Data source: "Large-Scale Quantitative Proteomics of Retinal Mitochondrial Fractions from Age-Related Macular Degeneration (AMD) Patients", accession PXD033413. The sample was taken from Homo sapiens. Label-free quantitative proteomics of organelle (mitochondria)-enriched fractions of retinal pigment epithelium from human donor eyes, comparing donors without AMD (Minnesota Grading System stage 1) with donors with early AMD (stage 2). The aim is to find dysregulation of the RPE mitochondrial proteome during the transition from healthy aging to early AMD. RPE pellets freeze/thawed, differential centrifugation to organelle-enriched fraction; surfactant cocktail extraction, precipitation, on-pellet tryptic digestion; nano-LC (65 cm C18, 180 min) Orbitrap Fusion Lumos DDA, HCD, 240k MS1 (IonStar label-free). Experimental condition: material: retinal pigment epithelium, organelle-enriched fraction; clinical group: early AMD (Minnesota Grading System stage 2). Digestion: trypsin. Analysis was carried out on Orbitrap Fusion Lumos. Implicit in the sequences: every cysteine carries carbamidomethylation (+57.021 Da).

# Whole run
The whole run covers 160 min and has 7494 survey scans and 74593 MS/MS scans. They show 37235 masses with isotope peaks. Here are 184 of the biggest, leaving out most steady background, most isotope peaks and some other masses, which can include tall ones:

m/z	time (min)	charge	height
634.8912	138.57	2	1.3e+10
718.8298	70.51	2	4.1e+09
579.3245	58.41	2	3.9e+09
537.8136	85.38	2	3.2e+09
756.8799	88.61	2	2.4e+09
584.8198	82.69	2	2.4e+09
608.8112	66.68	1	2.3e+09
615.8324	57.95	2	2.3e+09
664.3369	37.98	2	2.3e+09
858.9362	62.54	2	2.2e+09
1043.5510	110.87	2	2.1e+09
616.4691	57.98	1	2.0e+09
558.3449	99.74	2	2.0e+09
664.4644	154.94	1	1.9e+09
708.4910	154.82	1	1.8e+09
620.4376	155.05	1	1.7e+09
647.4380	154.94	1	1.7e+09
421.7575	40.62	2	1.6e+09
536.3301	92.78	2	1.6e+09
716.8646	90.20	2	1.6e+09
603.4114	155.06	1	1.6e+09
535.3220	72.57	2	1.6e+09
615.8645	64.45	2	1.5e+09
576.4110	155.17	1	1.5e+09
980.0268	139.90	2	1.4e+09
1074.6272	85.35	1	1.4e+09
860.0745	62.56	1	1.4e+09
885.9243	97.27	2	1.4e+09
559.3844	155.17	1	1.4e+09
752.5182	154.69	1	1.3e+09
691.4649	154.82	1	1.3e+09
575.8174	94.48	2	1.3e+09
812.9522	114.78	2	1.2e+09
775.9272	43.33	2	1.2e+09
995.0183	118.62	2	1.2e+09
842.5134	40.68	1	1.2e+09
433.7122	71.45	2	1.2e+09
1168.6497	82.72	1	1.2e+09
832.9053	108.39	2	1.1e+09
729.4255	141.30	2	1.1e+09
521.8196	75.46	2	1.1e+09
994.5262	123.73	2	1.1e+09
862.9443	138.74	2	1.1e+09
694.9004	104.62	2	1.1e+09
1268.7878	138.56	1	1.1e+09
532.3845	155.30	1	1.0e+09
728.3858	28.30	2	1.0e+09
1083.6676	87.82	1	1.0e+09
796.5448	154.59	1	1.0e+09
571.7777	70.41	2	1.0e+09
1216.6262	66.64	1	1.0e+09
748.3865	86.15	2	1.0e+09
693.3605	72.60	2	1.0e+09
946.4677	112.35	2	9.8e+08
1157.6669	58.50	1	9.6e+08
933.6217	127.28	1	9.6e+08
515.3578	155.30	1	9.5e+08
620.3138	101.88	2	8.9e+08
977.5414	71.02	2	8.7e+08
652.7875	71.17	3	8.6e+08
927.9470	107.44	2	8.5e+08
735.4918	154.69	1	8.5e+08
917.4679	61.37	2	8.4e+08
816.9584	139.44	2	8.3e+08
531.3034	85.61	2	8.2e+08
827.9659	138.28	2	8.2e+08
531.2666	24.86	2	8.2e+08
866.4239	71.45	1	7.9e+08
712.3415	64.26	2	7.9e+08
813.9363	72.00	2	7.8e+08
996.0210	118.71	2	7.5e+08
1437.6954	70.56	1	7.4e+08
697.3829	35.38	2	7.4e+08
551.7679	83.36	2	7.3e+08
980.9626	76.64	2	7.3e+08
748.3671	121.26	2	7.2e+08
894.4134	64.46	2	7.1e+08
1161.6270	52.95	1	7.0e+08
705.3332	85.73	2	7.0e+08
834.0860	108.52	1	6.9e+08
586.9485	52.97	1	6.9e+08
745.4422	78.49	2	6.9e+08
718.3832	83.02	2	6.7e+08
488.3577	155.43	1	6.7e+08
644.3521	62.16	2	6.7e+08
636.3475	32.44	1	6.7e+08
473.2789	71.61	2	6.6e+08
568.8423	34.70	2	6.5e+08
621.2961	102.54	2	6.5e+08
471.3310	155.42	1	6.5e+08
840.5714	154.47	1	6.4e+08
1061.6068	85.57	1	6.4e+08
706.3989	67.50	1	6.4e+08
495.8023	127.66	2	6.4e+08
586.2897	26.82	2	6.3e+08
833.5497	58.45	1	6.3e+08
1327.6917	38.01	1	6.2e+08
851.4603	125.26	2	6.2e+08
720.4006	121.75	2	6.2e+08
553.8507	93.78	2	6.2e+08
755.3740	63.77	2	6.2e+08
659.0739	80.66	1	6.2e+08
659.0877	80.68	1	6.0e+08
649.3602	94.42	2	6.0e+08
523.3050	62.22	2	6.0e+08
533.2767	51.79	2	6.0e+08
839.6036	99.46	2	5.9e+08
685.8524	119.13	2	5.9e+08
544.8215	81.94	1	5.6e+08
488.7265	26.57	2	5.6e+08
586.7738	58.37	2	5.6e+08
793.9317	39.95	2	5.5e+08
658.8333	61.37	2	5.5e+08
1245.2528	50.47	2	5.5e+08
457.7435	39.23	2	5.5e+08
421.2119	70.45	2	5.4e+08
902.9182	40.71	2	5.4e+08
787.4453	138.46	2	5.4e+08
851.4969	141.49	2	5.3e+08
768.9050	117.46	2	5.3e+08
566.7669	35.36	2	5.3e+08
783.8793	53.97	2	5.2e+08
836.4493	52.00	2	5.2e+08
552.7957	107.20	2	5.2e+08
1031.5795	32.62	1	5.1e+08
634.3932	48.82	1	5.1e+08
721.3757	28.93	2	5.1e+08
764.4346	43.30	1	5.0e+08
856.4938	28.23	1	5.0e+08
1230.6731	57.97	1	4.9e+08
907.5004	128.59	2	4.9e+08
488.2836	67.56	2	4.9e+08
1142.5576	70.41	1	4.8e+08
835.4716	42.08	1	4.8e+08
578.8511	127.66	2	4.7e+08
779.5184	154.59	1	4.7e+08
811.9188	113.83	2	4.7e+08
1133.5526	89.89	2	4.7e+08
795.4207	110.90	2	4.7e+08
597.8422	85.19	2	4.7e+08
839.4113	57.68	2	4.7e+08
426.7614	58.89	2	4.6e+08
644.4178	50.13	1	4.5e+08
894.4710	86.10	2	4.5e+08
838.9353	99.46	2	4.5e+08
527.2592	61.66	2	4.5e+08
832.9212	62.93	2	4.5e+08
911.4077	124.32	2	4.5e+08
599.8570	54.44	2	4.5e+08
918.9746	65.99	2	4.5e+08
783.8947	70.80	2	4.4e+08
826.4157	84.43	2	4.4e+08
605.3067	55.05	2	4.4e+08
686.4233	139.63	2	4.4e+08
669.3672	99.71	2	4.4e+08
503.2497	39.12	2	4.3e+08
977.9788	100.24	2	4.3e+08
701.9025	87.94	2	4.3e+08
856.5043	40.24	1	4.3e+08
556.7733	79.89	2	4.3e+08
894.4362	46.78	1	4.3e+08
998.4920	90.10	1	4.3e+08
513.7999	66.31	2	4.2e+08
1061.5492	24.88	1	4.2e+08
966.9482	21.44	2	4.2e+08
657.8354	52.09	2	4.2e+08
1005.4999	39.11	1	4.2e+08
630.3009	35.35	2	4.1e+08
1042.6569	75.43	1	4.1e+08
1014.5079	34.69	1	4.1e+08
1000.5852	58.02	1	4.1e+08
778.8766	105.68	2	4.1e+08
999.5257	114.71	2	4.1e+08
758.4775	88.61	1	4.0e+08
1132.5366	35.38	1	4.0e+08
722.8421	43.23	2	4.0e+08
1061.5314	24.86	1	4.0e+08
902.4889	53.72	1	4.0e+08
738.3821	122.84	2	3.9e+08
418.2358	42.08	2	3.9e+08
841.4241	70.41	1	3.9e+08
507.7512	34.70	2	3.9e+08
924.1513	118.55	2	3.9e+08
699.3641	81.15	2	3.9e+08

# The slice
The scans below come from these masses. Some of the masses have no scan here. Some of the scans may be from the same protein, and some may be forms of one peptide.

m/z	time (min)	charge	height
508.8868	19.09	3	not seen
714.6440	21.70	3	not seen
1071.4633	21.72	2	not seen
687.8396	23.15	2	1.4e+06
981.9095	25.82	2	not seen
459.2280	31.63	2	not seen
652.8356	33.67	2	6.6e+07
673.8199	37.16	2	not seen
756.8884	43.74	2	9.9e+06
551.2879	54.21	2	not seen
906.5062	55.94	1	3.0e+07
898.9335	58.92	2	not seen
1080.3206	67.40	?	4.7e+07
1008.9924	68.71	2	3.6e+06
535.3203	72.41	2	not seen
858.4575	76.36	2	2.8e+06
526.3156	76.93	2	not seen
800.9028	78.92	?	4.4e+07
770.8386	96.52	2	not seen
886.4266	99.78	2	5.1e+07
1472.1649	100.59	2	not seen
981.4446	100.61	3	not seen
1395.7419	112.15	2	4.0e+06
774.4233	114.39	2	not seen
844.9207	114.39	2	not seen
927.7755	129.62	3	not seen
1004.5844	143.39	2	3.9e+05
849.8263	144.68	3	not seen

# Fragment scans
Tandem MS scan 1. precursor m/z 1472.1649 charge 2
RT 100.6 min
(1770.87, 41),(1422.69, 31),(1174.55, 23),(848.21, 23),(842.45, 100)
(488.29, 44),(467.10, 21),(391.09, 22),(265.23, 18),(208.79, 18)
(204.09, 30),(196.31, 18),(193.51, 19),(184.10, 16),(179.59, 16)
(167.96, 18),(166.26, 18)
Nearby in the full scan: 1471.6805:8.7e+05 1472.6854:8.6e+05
Sequence: CDDSVGYFVEPCIVESKDPQEPIMK at M+1, probability 60%
Fragment matches: y4 = 488.29, y7 = 842.45, y15 = 1770.87, b3 = 391.09, y20-H2O++ = 1174.55

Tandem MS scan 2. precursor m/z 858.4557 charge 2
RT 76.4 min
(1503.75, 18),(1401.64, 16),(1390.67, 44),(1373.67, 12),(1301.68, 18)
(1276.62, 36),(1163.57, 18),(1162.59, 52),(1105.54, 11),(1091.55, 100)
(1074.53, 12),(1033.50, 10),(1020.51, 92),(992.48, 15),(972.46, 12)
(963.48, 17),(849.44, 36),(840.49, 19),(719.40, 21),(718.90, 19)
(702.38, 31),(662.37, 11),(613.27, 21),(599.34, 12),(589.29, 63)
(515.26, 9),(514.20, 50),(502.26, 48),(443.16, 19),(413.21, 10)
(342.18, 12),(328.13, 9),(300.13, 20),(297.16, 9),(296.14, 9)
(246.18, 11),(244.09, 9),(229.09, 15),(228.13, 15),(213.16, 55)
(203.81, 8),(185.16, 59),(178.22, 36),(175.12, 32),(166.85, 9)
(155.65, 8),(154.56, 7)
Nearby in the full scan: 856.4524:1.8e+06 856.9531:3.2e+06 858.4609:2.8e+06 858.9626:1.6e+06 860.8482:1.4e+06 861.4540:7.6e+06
Sequence: no confident match

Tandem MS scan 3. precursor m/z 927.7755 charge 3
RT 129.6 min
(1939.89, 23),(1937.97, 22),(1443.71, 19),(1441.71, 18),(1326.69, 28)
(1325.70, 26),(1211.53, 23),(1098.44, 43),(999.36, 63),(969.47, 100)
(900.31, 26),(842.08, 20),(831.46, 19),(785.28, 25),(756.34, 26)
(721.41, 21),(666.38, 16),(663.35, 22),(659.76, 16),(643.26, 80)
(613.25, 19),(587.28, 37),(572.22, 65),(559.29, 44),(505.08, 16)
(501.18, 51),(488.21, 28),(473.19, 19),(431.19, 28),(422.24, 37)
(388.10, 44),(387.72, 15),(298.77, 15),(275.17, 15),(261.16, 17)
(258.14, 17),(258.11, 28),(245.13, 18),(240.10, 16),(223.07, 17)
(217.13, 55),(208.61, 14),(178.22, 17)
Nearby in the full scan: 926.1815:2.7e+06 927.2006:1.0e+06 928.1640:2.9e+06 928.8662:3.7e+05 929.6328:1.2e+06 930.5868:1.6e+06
Sequence: EQPFGEGVPLDGDDPEHIQWIFQK, probability 90%
Fragment matches: y2 = 275.17, y3 = 422.24, y5 = 721.41, y10 = 1325.70, y10++ = 663.35, y16++ = 969.47, y22+++ = 842.08, b2 = 258.11, y2-NH3 = 258.14, b2-H2O = 240.10, internal PFGE = 431.19, internal PFGEGV = 587.28, internal PLDGDD = 613.25, y10 iso1 = 1326.69

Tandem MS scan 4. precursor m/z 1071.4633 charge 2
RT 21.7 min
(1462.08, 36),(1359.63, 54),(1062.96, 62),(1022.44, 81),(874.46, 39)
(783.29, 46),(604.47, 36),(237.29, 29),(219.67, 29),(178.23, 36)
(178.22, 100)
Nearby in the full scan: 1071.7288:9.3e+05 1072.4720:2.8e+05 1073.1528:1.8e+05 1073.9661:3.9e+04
Sequence: EAHSDENPSEGDGAVNKEEK, probability 60%
Fragment matches: y8 = 874.46, y13 = 1359.63, b7 = 783.29, parent-NH3++ = 1062.96

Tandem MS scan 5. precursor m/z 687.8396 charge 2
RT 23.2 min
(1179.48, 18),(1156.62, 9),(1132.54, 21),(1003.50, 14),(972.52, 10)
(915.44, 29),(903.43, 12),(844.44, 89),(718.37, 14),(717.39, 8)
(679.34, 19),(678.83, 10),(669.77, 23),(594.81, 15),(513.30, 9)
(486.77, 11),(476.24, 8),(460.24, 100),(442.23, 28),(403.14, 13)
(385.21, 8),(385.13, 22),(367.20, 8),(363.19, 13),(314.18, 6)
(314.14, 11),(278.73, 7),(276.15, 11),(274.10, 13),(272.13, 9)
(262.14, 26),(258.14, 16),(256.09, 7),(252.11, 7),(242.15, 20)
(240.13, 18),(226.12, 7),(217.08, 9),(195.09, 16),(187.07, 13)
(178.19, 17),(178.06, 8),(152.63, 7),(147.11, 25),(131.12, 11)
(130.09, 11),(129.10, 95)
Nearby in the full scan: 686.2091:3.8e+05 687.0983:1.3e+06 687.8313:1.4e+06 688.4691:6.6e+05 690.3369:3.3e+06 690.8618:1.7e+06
Sequence: ADSEKPSSIPTDK, probability 99%
Fragment matches: y1 = 147.11, y2 = 262.14, y3 = 363.19, y4 = 460.24, y8 = 844.44, y9 = 972.52, y9++ = 486.77, y11++ = 594.81, b2 = 187.07, b3 = 274.10, b4 = 403.14, b9 = 915.44, y1-H2O = 129.10, y1-NH3 = 130.09, y4-H2O = 442.23, b3-H2O = 256.09, b4-H2O = 385.13, parent-H2O++ = 678.83, internal SE = 217.08, internal EK-H2O = 240.13, internal EK = 258.14, internal PSS = 272.13, internal PTD = 314.14, internal PSSI = 385.21

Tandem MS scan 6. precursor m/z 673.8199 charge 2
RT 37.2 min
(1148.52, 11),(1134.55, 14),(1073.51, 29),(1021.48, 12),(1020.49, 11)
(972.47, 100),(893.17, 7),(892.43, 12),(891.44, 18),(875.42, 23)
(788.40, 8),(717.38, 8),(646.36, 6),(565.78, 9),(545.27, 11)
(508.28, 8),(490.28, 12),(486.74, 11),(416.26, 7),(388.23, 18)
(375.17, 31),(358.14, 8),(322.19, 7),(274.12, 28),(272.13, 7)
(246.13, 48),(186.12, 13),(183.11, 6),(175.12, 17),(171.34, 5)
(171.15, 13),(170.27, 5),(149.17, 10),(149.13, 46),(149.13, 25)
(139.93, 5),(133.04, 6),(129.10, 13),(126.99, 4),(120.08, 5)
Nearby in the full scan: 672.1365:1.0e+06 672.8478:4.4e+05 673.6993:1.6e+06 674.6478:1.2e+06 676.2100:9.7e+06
Sequence: CLTPSGAEDLQR, probability 99%
Fragment matches: y1 = 175.12, y3 = 416.26, y8 = 875.42, y9 = 972.47, y9++ = 486.74, y10 = 1073.51, b2 = 274.12, b3 = 375.17, a1 = 133.04, a2 = 246.13

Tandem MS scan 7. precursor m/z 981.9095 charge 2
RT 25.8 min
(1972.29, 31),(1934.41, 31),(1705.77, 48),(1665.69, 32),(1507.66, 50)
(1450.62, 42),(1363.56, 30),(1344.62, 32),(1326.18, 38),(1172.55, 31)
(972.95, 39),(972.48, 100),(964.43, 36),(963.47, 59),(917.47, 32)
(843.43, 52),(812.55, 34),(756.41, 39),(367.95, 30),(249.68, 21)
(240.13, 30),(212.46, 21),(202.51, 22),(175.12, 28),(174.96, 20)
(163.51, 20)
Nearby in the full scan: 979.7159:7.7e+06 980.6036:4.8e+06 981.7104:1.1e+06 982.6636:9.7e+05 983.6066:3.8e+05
Sequence: ESDSAEGDEAESPEQQVR, probability 90%
Fragment matches: y1 = 175.12, y6 = 756.41, y7 = 843.43, y8 = 972.48, y10 = 1172.55, y12 = 1344.62

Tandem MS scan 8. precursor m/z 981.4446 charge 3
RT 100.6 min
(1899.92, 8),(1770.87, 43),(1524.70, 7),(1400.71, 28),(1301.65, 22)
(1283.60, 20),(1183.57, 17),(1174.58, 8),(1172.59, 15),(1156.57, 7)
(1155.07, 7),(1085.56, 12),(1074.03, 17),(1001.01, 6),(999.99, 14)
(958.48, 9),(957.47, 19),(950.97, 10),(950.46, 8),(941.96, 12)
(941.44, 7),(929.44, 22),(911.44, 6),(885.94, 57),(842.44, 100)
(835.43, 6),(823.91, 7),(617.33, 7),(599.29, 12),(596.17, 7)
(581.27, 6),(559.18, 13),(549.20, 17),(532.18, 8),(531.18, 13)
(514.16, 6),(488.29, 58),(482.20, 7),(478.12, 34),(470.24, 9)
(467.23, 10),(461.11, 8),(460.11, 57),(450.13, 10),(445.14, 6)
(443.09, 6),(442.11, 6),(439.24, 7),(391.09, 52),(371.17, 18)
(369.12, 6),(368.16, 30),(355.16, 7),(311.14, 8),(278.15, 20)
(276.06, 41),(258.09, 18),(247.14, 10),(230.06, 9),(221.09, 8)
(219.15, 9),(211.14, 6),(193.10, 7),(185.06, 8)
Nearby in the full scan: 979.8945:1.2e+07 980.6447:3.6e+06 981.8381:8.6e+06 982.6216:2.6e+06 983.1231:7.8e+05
Sequence: CDDSVGYFVEPCIVESKDPQEPIMK, probability 99%
Fragment matches: y2 = 278.15, y4 = 488.29, y5 = 617.33, y7 = 842.44, y8 = 957.47, y9 = 1085.56, y10 = 1172.59, y11 = 1301.65, y12 = 1400.71, y15 = 1770.87, y15++ = 885.94, y16 = 1899.92, y16++ = 950.46, y17++ = 999.99, y19++ = 1155.07, y20++ = 1183.57, b2 = 276.06, b3 = 391.09, b4 = 478.12, y16-NH3++ = 941.96, b4-H2O = 460.11, b5-H2O = 559.18, internal GY-CO = 193.10, internal PI = 211.14, internal FV-CO = 219.15, internal GY = 221.09, internal FV = 247.14, internal PC = 258.09, internal YF = 311.14, internal PQE = 355.16, internal GYF = 368.16, internal PCI = 371.17, internal VGYF = 467.23, internal PCIV = 470.24, y16++ iso1 = 950.97

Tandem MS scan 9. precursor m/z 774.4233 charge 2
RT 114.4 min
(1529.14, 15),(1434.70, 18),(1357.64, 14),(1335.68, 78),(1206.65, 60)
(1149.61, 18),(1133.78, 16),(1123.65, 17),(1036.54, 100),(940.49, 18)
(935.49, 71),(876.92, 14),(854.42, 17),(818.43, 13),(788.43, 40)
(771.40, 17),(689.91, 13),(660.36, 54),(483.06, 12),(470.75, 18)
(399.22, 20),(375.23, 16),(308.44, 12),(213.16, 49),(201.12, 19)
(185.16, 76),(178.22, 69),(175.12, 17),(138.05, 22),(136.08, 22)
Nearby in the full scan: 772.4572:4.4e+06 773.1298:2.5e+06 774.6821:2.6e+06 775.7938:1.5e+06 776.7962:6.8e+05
Sequence: IVEGLTFQGLDSLR, probability 99%
Fragment matches: y1 = 175.12, y3 = 375.23, y6 = 660.36, y7 = 788.43, y8 = 935.49, y9 = 1036.54, y10 = 1149.61, y11 = 1206.65, y12 = 1335.68, b2 = 213.16, b4 = 399.22, y7-NH3 = 771.40, a2 = 185.16, internal SL = 201.12

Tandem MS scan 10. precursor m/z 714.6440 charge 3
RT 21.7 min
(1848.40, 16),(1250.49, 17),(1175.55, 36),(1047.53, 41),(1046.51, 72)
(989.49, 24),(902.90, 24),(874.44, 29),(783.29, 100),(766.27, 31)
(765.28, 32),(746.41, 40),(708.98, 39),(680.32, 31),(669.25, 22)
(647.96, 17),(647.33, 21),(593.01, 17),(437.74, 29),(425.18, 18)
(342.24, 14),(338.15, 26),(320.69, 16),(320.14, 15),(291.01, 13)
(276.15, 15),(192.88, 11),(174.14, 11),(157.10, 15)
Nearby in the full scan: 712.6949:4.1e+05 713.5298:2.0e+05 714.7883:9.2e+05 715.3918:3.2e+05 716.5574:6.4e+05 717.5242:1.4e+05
Sequence: EAHSDENPSEGDGAVNKEEK, probability 99%
Fragment matches: y2 = 276.15, y5 = 647.33, y6 = 746.41, y8++ = 437.74, y9 = 989.49, y10 = 1046.51, y11 = 1175.55, y13++ = 680.32, y17++ = 902.90, y18+++ = 647.96, b3 = 338.15, b4 = 425.18, b6 = 669.25, b7 = 783.29, b3-H2O = 320.14, b7-H2O = 765.28, b7-NH3 = 766.27, parent-NH3+++ = 708.98

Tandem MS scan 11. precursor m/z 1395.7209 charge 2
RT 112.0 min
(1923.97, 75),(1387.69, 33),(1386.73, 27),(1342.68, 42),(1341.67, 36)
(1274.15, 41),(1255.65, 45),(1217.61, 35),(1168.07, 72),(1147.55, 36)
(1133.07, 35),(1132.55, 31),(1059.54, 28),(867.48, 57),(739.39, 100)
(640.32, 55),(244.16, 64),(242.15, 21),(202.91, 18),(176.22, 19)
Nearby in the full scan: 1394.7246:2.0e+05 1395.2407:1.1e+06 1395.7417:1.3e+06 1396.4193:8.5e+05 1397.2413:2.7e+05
Sequence: IQFHNVKPEYLDAYN(deam)SLTEAVLPK, probability 60%
Fragment matches: y2 = 244.16, y17 = 1923.97, y20++ = 1133.07, b2 = 242.15, b5 = 640.32, b6 = 739.39, b7 = 867.48, b19++ = 1132.55, b20++ = 1168.07, b21++ = 1217.61, b22++ = 1274.15, parent-H2O++ = 1386.73

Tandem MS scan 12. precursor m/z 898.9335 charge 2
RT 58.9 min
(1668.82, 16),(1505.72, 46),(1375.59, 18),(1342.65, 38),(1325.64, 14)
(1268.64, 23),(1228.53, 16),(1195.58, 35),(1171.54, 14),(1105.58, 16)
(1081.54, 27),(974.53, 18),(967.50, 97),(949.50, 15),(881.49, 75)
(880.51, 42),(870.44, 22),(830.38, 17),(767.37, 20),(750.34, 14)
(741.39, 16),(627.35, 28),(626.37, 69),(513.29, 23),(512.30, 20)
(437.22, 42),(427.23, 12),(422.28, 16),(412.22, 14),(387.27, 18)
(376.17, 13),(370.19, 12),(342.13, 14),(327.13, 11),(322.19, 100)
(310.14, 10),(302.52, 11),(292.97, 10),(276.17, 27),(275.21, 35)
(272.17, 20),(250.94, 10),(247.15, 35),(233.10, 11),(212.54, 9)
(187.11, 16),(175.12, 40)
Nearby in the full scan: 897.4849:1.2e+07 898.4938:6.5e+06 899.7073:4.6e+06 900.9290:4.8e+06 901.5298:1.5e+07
Sequence: KYYFNNPEDGFFKK, probability 99%
Fragment matches: y2 = 275.21, y3 = 422.28, y5 = 626.37, y6 = 741.39, y7 = 870.44, y8 = 967.50, y9 = 1081.54, y10 = 1195.58, y11 = 1342.65, y12 = 1505.72, b6 = 830.38, b10 = 1228.53, b11 = 1375.59, y8-H2O = 949.50, y11-NH3 = 1325.64, b3-H2O = 437.22, a3 = 427.23, internal FK = 276.17, internal YY = 327.13

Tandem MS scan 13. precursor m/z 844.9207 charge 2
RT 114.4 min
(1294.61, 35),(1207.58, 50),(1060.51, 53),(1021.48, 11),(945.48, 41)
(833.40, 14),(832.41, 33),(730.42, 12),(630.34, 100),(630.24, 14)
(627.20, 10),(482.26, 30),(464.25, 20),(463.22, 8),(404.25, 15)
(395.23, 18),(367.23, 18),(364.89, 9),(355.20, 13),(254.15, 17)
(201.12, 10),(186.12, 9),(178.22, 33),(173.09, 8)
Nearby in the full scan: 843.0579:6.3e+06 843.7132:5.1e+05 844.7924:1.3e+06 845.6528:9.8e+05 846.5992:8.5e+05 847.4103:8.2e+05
Sequence: (pyro)-QGILSFDLSDPEKEK, probability 99%
Fragment matches: y3 = 404.25, y5 = 630.34, y7 = 832.41, y8 = 945.48, y9 = 1060.51, y10 = 1207.58, y11 = 1294.61, b4 = 395.23, b5 = 482.26, b5-H2O = 464.25, a3 = 254.15, a4 = 367.23, internal LS = 201.12, internal PEK = 355.20

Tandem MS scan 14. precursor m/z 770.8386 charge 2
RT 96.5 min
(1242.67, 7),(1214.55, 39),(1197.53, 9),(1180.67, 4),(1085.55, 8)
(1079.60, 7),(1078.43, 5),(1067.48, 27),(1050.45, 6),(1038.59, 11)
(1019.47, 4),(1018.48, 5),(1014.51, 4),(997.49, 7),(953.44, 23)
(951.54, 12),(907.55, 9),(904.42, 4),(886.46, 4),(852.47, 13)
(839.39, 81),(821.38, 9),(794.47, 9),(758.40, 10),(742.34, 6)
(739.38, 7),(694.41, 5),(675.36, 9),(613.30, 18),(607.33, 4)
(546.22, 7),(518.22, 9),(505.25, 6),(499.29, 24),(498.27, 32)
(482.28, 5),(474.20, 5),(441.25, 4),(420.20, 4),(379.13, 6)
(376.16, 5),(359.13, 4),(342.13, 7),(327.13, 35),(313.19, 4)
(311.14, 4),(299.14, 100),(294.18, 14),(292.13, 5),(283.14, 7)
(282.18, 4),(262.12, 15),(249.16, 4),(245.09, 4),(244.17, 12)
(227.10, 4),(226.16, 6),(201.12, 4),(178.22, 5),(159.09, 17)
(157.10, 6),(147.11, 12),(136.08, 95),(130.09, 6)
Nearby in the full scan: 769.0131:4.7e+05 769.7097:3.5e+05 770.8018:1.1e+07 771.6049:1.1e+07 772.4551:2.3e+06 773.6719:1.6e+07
Sequence: YYFNNPEDGFFK, probability 99%
Fragment matches: y1 = 147.11, y2 = 294.18, y3 = 441.25, y4 = 498.27, y5 = 613.30, y6 = 742.34, y7 = 839.39, y7++ = 420.20, y8 = 953.44, y9 = 1067.48, y10 = 1214.55, b2 = 327.13, b3 = 474.20, y1-NH3 = 130.09, y7-H2O = 821.38, y9-NH3 = 1050.45, y10-NH3 = 1197.53, a2 = 299.14, internal PE = 227.10, internal FN = 262.12, internal YF-CO = 283.14, internal YF = 311.14, internal PED = 342.13, internal FNN = 376.16, internal PEDGF = 546.22, imm. Y = 136.08
Probably mixed in: SPKPLLTGLMWAQQGTTPGTPK (3+), giving y2 = 244.17, b3 = 313.19, y5 = 499.29, y8 = 758.40, b8 = 794.47, y9 = 886.46, b10 = 1038.59, y11 = 1085.55

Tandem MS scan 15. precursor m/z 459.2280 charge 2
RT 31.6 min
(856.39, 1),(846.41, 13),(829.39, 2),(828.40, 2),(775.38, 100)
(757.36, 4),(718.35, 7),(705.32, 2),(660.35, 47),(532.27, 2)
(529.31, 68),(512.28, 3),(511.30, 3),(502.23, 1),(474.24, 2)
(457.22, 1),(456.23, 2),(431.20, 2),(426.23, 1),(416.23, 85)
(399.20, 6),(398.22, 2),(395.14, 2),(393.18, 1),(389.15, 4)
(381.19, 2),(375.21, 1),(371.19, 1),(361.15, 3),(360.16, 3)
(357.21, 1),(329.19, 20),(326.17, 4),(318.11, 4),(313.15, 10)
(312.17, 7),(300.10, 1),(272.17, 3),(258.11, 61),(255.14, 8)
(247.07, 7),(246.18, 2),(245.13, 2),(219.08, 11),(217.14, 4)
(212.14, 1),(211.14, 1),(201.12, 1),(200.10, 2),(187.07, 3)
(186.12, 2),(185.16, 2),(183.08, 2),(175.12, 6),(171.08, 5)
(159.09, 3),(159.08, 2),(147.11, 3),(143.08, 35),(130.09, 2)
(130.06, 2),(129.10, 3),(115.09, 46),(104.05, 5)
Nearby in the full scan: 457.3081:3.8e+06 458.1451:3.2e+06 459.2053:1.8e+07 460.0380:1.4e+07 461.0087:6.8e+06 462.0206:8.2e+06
Sequence: AADMLSGPR, probability 99%
Fragment matches: y1 = 175.12, y2 = 272.17, y3 = 329.19, y4 = 416.23, y5 = 529.31, y6 = 660.35, y7 = 775.38, y8 = 846.41, b2 = 143.08, b3 = 258.11, b4 = 389.15, b5 = 502.23, y2-NH3 = 255.14, y3-NH3 = 312.17, y4-H2O = 398.22, y4-NH3 = 399.20, y4-NH3++ = 200.10, y5-H2O = 511.30, y5-NH3 = 512.28, y7-H2O = 757.36, y8-H2O = 828.40, y8-NH3 = 829.39, a2 = 115.09, a4 = 361.15, a5 = 474.24, internal AD-CO = 159.08, internal AD = 187.07, internal LS = 201.12, internal ML-CO = 217.14, internal DM-CO = 219.08, internal ML = 245.13, internal DM = 247.07, internal ADM = 318.11, internal DML = 360.16, internal ADML = 431.20, imm. M = 104.05

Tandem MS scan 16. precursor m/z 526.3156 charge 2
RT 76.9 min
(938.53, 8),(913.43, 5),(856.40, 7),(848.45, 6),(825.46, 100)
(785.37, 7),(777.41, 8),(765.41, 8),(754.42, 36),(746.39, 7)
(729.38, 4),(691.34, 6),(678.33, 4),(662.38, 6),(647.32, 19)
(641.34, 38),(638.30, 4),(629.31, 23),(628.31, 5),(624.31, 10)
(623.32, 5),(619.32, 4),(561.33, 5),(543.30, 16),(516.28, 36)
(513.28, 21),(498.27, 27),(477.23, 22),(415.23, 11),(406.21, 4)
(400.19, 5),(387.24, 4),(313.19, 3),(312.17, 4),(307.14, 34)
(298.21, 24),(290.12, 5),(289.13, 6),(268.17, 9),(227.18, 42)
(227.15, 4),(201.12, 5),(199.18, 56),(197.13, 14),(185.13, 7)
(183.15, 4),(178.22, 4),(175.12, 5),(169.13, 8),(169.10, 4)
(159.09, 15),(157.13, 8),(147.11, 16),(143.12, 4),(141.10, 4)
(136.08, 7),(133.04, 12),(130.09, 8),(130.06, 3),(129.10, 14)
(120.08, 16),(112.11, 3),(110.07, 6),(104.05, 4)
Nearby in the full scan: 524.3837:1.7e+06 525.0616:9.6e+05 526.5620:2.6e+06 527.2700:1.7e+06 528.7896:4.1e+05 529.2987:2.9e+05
Sequence: LLALQLD(-h2o)QR, probability 90%
Fragment matches: y1 = 175.12, y3 = 400.19, y4 = 513.28, y5 = 641.34, y6 = 754.42, y7 = 825.46, y8 = 938.53, b2 = 227.18, b3 = 298.21, y5-H2O = 623.32, y5-NH3 = 624.31, y5-H2O++ = 312.17, a2 = 199.18, internal LA-CO = 157.13, internal LA = 185.13, internal ALQ = 313.19

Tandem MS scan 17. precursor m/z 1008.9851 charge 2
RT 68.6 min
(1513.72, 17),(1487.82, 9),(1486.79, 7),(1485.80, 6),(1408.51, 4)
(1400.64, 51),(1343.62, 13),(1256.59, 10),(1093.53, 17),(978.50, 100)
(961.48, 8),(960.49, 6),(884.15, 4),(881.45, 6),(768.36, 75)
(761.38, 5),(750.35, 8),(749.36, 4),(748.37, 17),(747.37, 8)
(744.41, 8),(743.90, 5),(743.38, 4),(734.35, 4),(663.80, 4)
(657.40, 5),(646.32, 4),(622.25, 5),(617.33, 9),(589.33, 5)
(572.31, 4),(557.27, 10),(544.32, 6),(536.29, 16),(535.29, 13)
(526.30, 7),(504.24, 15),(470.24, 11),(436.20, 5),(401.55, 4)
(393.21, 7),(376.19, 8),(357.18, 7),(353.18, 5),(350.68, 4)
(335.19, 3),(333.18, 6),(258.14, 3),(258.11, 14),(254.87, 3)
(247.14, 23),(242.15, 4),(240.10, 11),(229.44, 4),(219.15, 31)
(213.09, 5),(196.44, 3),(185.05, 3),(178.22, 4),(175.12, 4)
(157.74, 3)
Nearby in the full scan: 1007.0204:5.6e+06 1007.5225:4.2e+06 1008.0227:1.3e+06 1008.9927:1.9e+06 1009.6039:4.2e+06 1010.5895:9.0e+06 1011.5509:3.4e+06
Sequence: FVEQLGSYDPLPNSHGEK, probability 99%
Fragment matches: y3 = 333.18, y4 = 470.24, y5 = 557.27, y7 = 768.36, y8 = 881.45, y9 = 978.50, y10 = 1093.53, y11 = 1256.59, y12 = 1343.62, y13 = 1400.64, y14 = 1513.72, b2 = 247.14, b3 = 376.19, b4 = 504.24, b5 = 617.33, b7 = 761.38, y2-H2O = 258.14, y7-H2O = 750.35, y9-H2O = 960.49, y9-NH3 = 961.48, y12-NH3++ = 663.80, y14-H2O++ = 748.37, b7-H2O = 743.38, a2 = 219.15, a5 = 589.33, internal DP = 213.09, internal EQ-H2O = 240.10, internal QL = 242.15, internal EQ = 258.11, internal VEQ = 357.18, internal PNSHGE = 622.25

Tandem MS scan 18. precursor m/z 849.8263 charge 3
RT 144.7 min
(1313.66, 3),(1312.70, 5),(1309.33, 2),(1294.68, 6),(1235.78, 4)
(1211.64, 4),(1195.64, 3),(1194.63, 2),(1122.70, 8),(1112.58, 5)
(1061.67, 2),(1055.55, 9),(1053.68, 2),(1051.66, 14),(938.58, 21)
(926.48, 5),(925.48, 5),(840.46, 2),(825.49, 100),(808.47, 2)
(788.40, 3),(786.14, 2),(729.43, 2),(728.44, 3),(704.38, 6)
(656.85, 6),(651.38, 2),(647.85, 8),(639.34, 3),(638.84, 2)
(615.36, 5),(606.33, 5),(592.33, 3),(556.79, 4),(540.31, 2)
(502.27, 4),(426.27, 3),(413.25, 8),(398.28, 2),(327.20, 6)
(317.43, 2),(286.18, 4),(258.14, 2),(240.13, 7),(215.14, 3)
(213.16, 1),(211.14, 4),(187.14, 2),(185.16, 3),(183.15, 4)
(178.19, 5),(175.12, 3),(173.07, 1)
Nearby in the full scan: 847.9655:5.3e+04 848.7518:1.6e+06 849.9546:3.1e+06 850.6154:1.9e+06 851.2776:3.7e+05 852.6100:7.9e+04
Sequence: VLNVNTM(ox)GPIGVTLALLPLLQQAR, probability 99%
Fragment matches: y1 = 175.12, y4 = 502.27, y5 = 615.36, y6 = 728.44, y7 = 825.49, y7++ = 413.25, y8 = 938.58, y9 = 1051.66, y10 = 1122.70, y11 = 1235.78, b2 = 213.16, b3 = 327.20, b4 = 426.27, b5 = 540.31, b7 = 788.40, b10 = 1055.55, b11 = 1112.58, b12 = 1211.64, b13 = 1312.70, y7-NH3 = 808.47, b12-NH3 = 1194.63, b13-H2O = 1294.68, a2 = 185.16, a4 = 398.28, internal PI-CO = 183.15, internal TL-CO = 187.14, internal PI = 211.14, internal TL = 215.14, internal GVT-H2O = 240.13, internal GVT = 258.14, internal TLA = 286.18, internal PLLQQA = 651.38, b12-NH3 iso1 = 1195.64

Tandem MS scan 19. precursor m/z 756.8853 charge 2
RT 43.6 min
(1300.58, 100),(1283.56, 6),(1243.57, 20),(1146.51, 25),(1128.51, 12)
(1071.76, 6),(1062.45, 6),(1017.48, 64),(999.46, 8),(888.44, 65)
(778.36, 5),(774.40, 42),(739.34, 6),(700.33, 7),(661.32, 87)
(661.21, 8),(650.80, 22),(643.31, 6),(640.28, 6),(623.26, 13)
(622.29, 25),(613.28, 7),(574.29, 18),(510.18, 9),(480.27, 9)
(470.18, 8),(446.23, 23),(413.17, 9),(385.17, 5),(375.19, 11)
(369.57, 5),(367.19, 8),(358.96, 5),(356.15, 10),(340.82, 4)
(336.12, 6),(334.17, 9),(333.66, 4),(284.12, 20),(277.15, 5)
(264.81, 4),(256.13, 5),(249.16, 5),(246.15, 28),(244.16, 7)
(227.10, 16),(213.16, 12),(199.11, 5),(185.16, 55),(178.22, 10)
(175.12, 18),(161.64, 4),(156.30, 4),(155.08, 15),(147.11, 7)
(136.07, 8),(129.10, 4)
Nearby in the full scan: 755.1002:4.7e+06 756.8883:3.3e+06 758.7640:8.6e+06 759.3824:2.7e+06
Sequence: IVGPEENLSQAEAR, probability 99%
Fragment matches: y1 = 175.12, y2 = 246.15, y3 = 375.19, y4 = 446.23, y5 = 574.29, y6 = 661.32, y7 = 774.40, y8 = 888.44, y9 = 1017.48, y10 = 1146.51, y11 = 1243.57, y11++ = 622.29, y12 = 1300.58, y12++ = 650.80, y13++ = 700.33, b2 = 213.16, b7 = 739.34, y6-H2O = 643.31, y9-H2O = 999.46, y10-H2O = 1128.51, y11-H2O++ = 613.28, y12-NH3 = 1283.56, a2 = 185.16, internal GP = 155.08, internal PE-CO = 199.11, internal PE = 227.10, internal GPE = 284.12, internal PEEN = 470.18

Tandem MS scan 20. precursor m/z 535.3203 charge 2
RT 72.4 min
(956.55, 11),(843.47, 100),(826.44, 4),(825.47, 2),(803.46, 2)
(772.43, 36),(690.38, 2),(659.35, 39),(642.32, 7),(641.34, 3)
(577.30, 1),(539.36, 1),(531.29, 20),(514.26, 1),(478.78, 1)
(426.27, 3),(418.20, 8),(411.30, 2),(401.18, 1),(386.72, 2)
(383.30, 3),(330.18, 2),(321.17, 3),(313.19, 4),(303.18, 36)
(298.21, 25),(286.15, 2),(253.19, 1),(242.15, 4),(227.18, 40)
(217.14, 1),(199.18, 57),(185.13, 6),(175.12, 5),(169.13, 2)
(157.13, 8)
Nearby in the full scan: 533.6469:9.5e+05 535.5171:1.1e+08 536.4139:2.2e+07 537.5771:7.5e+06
Against scan 16, this peptide measures about 18.01 Da heavier. The peaks in common include that scan's b2, b3 and y1. Moved by the same mass: that scan's y3 to 418.20, y4 to 531.29, y5 to 659.35, y6 to 772.43, y7 to 843.47.
Sequence: LLALQLDQR, probability 99%
Fragment matches: y1 = 175.12, y2 = 303.18, y3 = 418.20, y4 = 531.29, y5 = 659.35, y5++ = 330.18, y6 = 772.43, y6++ = 386.72, y7 = 843.47, y8 = 956.55, y8++ = 478.78, b2 = 227.18, b3 = 298.21, b4 = 411.30, b5 = 539.36, y2-NH3 = 286.15, y3-NH3 = 401.18, y4-NH3 = 514.26, y5-H2O = 641.34, y5-NH3 = 642.32, y5-H2O++ = 321.17, y7-NH3 = 826.44, a2 = 199.18, a4 = 383.30, internal LA-CO = 157.13, internal LA = 185.13, internal LQ = 242.15, internal ALQ = 313.19, internal LALQ = 426.27

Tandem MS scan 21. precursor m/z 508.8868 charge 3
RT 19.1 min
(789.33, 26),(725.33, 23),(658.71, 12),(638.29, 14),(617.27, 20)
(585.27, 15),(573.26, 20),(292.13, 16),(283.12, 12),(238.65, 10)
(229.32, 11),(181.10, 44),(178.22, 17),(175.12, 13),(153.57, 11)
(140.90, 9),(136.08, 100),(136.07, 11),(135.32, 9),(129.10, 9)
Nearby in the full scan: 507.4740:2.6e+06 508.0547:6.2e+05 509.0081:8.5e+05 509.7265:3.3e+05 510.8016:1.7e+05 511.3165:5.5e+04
Sequence: YQSGGGSVSENHM(ox)R, probability 90%
Fragment matches: y1 = 175.12, y4 = 573.26, y6 = 789.33, y12++ = 617.27, b2 = 292.13, y6-CH4SO = 725.33, y12-CH4SO++ = 585.27, imm. Y = 136.08

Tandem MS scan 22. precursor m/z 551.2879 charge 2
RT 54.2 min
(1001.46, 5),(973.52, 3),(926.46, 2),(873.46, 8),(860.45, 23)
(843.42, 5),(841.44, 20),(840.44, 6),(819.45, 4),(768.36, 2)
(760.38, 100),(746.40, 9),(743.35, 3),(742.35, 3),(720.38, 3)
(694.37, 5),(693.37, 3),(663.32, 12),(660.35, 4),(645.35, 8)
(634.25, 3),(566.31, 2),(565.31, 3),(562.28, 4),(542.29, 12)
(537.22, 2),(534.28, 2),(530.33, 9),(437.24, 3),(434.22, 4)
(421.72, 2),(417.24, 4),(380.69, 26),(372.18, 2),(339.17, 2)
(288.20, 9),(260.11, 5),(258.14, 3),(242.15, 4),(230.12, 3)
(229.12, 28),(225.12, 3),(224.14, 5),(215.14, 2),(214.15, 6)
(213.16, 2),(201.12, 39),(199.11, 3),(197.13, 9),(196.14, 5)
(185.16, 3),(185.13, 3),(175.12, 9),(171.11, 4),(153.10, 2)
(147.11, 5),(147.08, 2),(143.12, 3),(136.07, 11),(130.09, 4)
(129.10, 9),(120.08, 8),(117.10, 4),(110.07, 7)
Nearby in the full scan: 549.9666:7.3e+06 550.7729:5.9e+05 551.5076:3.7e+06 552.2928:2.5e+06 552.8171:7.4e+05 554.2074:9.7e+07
Sequence: DIIPTQMQR, probability 99%
Fragment matches: y1 = 175.12, y3 = 434.22, y4 = 562.28, y5 = 663.32, y6 = 760.38, y6++ = 380.69, y7 = 873.46, y7++ = 437.24, b2 = 229.12, y6-NH3 = 743.35, a2 = 201.12, internal PT-CO = 171.11, internal PT = 199.11, internal QM = 260.11

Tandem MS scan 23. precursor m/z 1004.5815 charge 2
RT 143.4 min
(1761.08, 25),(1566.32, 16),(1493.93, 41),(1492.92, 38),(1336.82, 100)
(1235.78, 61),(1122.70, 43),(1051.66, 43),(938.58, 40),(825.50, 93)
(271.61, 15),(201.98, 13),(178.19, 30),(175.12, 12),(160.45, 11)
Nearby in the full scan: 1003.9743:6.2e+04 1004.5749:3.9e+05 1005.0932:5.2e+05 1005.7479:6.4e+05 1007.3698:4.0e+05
Compared with scan 18, this peptide measures about 539.31 Da lighter. Shared peaks include scan 18's y1, y7, y8, y9, y10 and y11.
Sequence: TM(ox)GPIGVTLALLPLLQQAR, probability 85%
Fragment matches: y1 = 175.12, y7 = 825.50, y8 = 938.58, y9 = 1051.66, y10 = 1122.70, y11 = 1235.78, y12 = 1336.82, y14 = 1492.92, y14 iso1 = 1493.93

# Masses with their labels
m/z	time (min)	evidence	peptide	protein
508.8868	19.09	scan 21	YQSGGGSVSENHM(ox)R	CYP20A1
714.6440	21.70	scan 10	EAHSDENPSEGDGAVNKEEK	ARHGEF12
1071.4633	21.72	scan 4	EAHSDENPSEGDGAVNKEEK (uncertain)	ARHGEF12, if the peptide is right
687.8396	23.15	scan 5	ADSEKPSSIPTDK	PLOD2
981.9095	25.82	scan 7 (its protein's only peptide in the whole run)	ESDSAEGDEAESPEQQVR	DENND1A (rests on one peptide)
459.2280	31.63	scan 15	AADMLSGPR	ALDH4A1
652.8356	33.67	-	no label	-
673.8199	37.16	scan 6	CLTPSGAEDLQR	RDH5
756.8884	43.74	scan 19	IVGPEENLSQAEAR	PLOD2
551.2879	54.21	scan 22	DIIPTQMQR	ARHGEF12
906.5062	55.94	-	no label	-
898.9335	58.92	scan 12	KYYFNNPEDGFFKK	EMC3
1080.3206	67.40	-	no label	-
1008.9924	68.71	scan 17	FVEQLGSYDPLPNSHGEK	MRPS16
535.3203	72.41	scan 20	LLALQLDQR	RDH5
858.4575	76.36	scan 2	no label	-
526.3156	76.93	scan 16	LLALQLD(-h2o)QR	RDH5
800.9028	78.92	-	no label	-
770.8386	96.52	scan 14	YYFNNPEDGFFK	EMC3
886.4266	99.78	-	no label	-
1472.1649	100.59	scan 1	CDDSVGYFVEPCIVESKDPQEPIMK at M+1 (uncertain)	ALDH4A1, if the peptide is right
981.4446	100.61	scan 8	CDDSVGYFVEPCIVESKDPQEPIMK	ALDH4A1
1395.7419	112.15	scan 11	IQFHNVKPEYLDAYN(deam)SLTEAVLPK (uncertain)	NIPSNAP1, if the peptide is right
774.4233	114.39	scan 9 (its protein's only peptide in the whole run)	IVEGLTFQGLDSLR	LRIG2 (rests on one peptide)
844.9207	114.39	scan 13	(pyro)-QGILSFDLSDPEKEK	TRAPPC11
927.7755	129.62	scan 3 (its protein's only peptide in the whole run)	EQPFGEGVPLDGDDPEHIQWIFQK	UBA3 (rests on one peptide)
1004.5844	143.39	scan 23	TM(ox)GPIGVTLALLPLLQQAR	RDH5
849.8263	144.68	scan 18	VLNVNTM(ox)GPIGVTLALLPLLQQAR	RDH5

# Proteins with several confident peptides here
- Scans 5 and 19: 2 peptides of Procollagen-lysine,2-oxoglutarate 5-dioxygenase 2 (PLOD2, O00469). These scans cover residues 26-38 and 359-372 of its 737 residues.
- Scans 6, 16, 18, 20 and 23: 4 peptides of Retinol dehydrogenase 5 (RDH5, Q92781). These scans cover residues 43-51, 59-70 and 132-155 of its 318 residues.
- Scans 8 and 15: 2 peptides of Delta-1-pyrroline-5-carboxylate dehydrogenase, mitochondrial (ALDH4A1, P30038). These scans cover residues 131-139 and 421-445 of its 563 residues. Scan 1 may belong here too.
- Scans 10 and 22: 2 peptides of Rho guanine nucleotide exchange factor 12 (ARHGEF12, Q9NZN5). These scans cover residues 928-936 and 1386-1405 of its 1544 residues. Scan 4 may belong here too.
- Scans 12 and 14: 2 peptides of ER membrane protein complex subunit 3 (EMC3, Q9P0I2). These scans cover residues 77-90 of its 261 residues.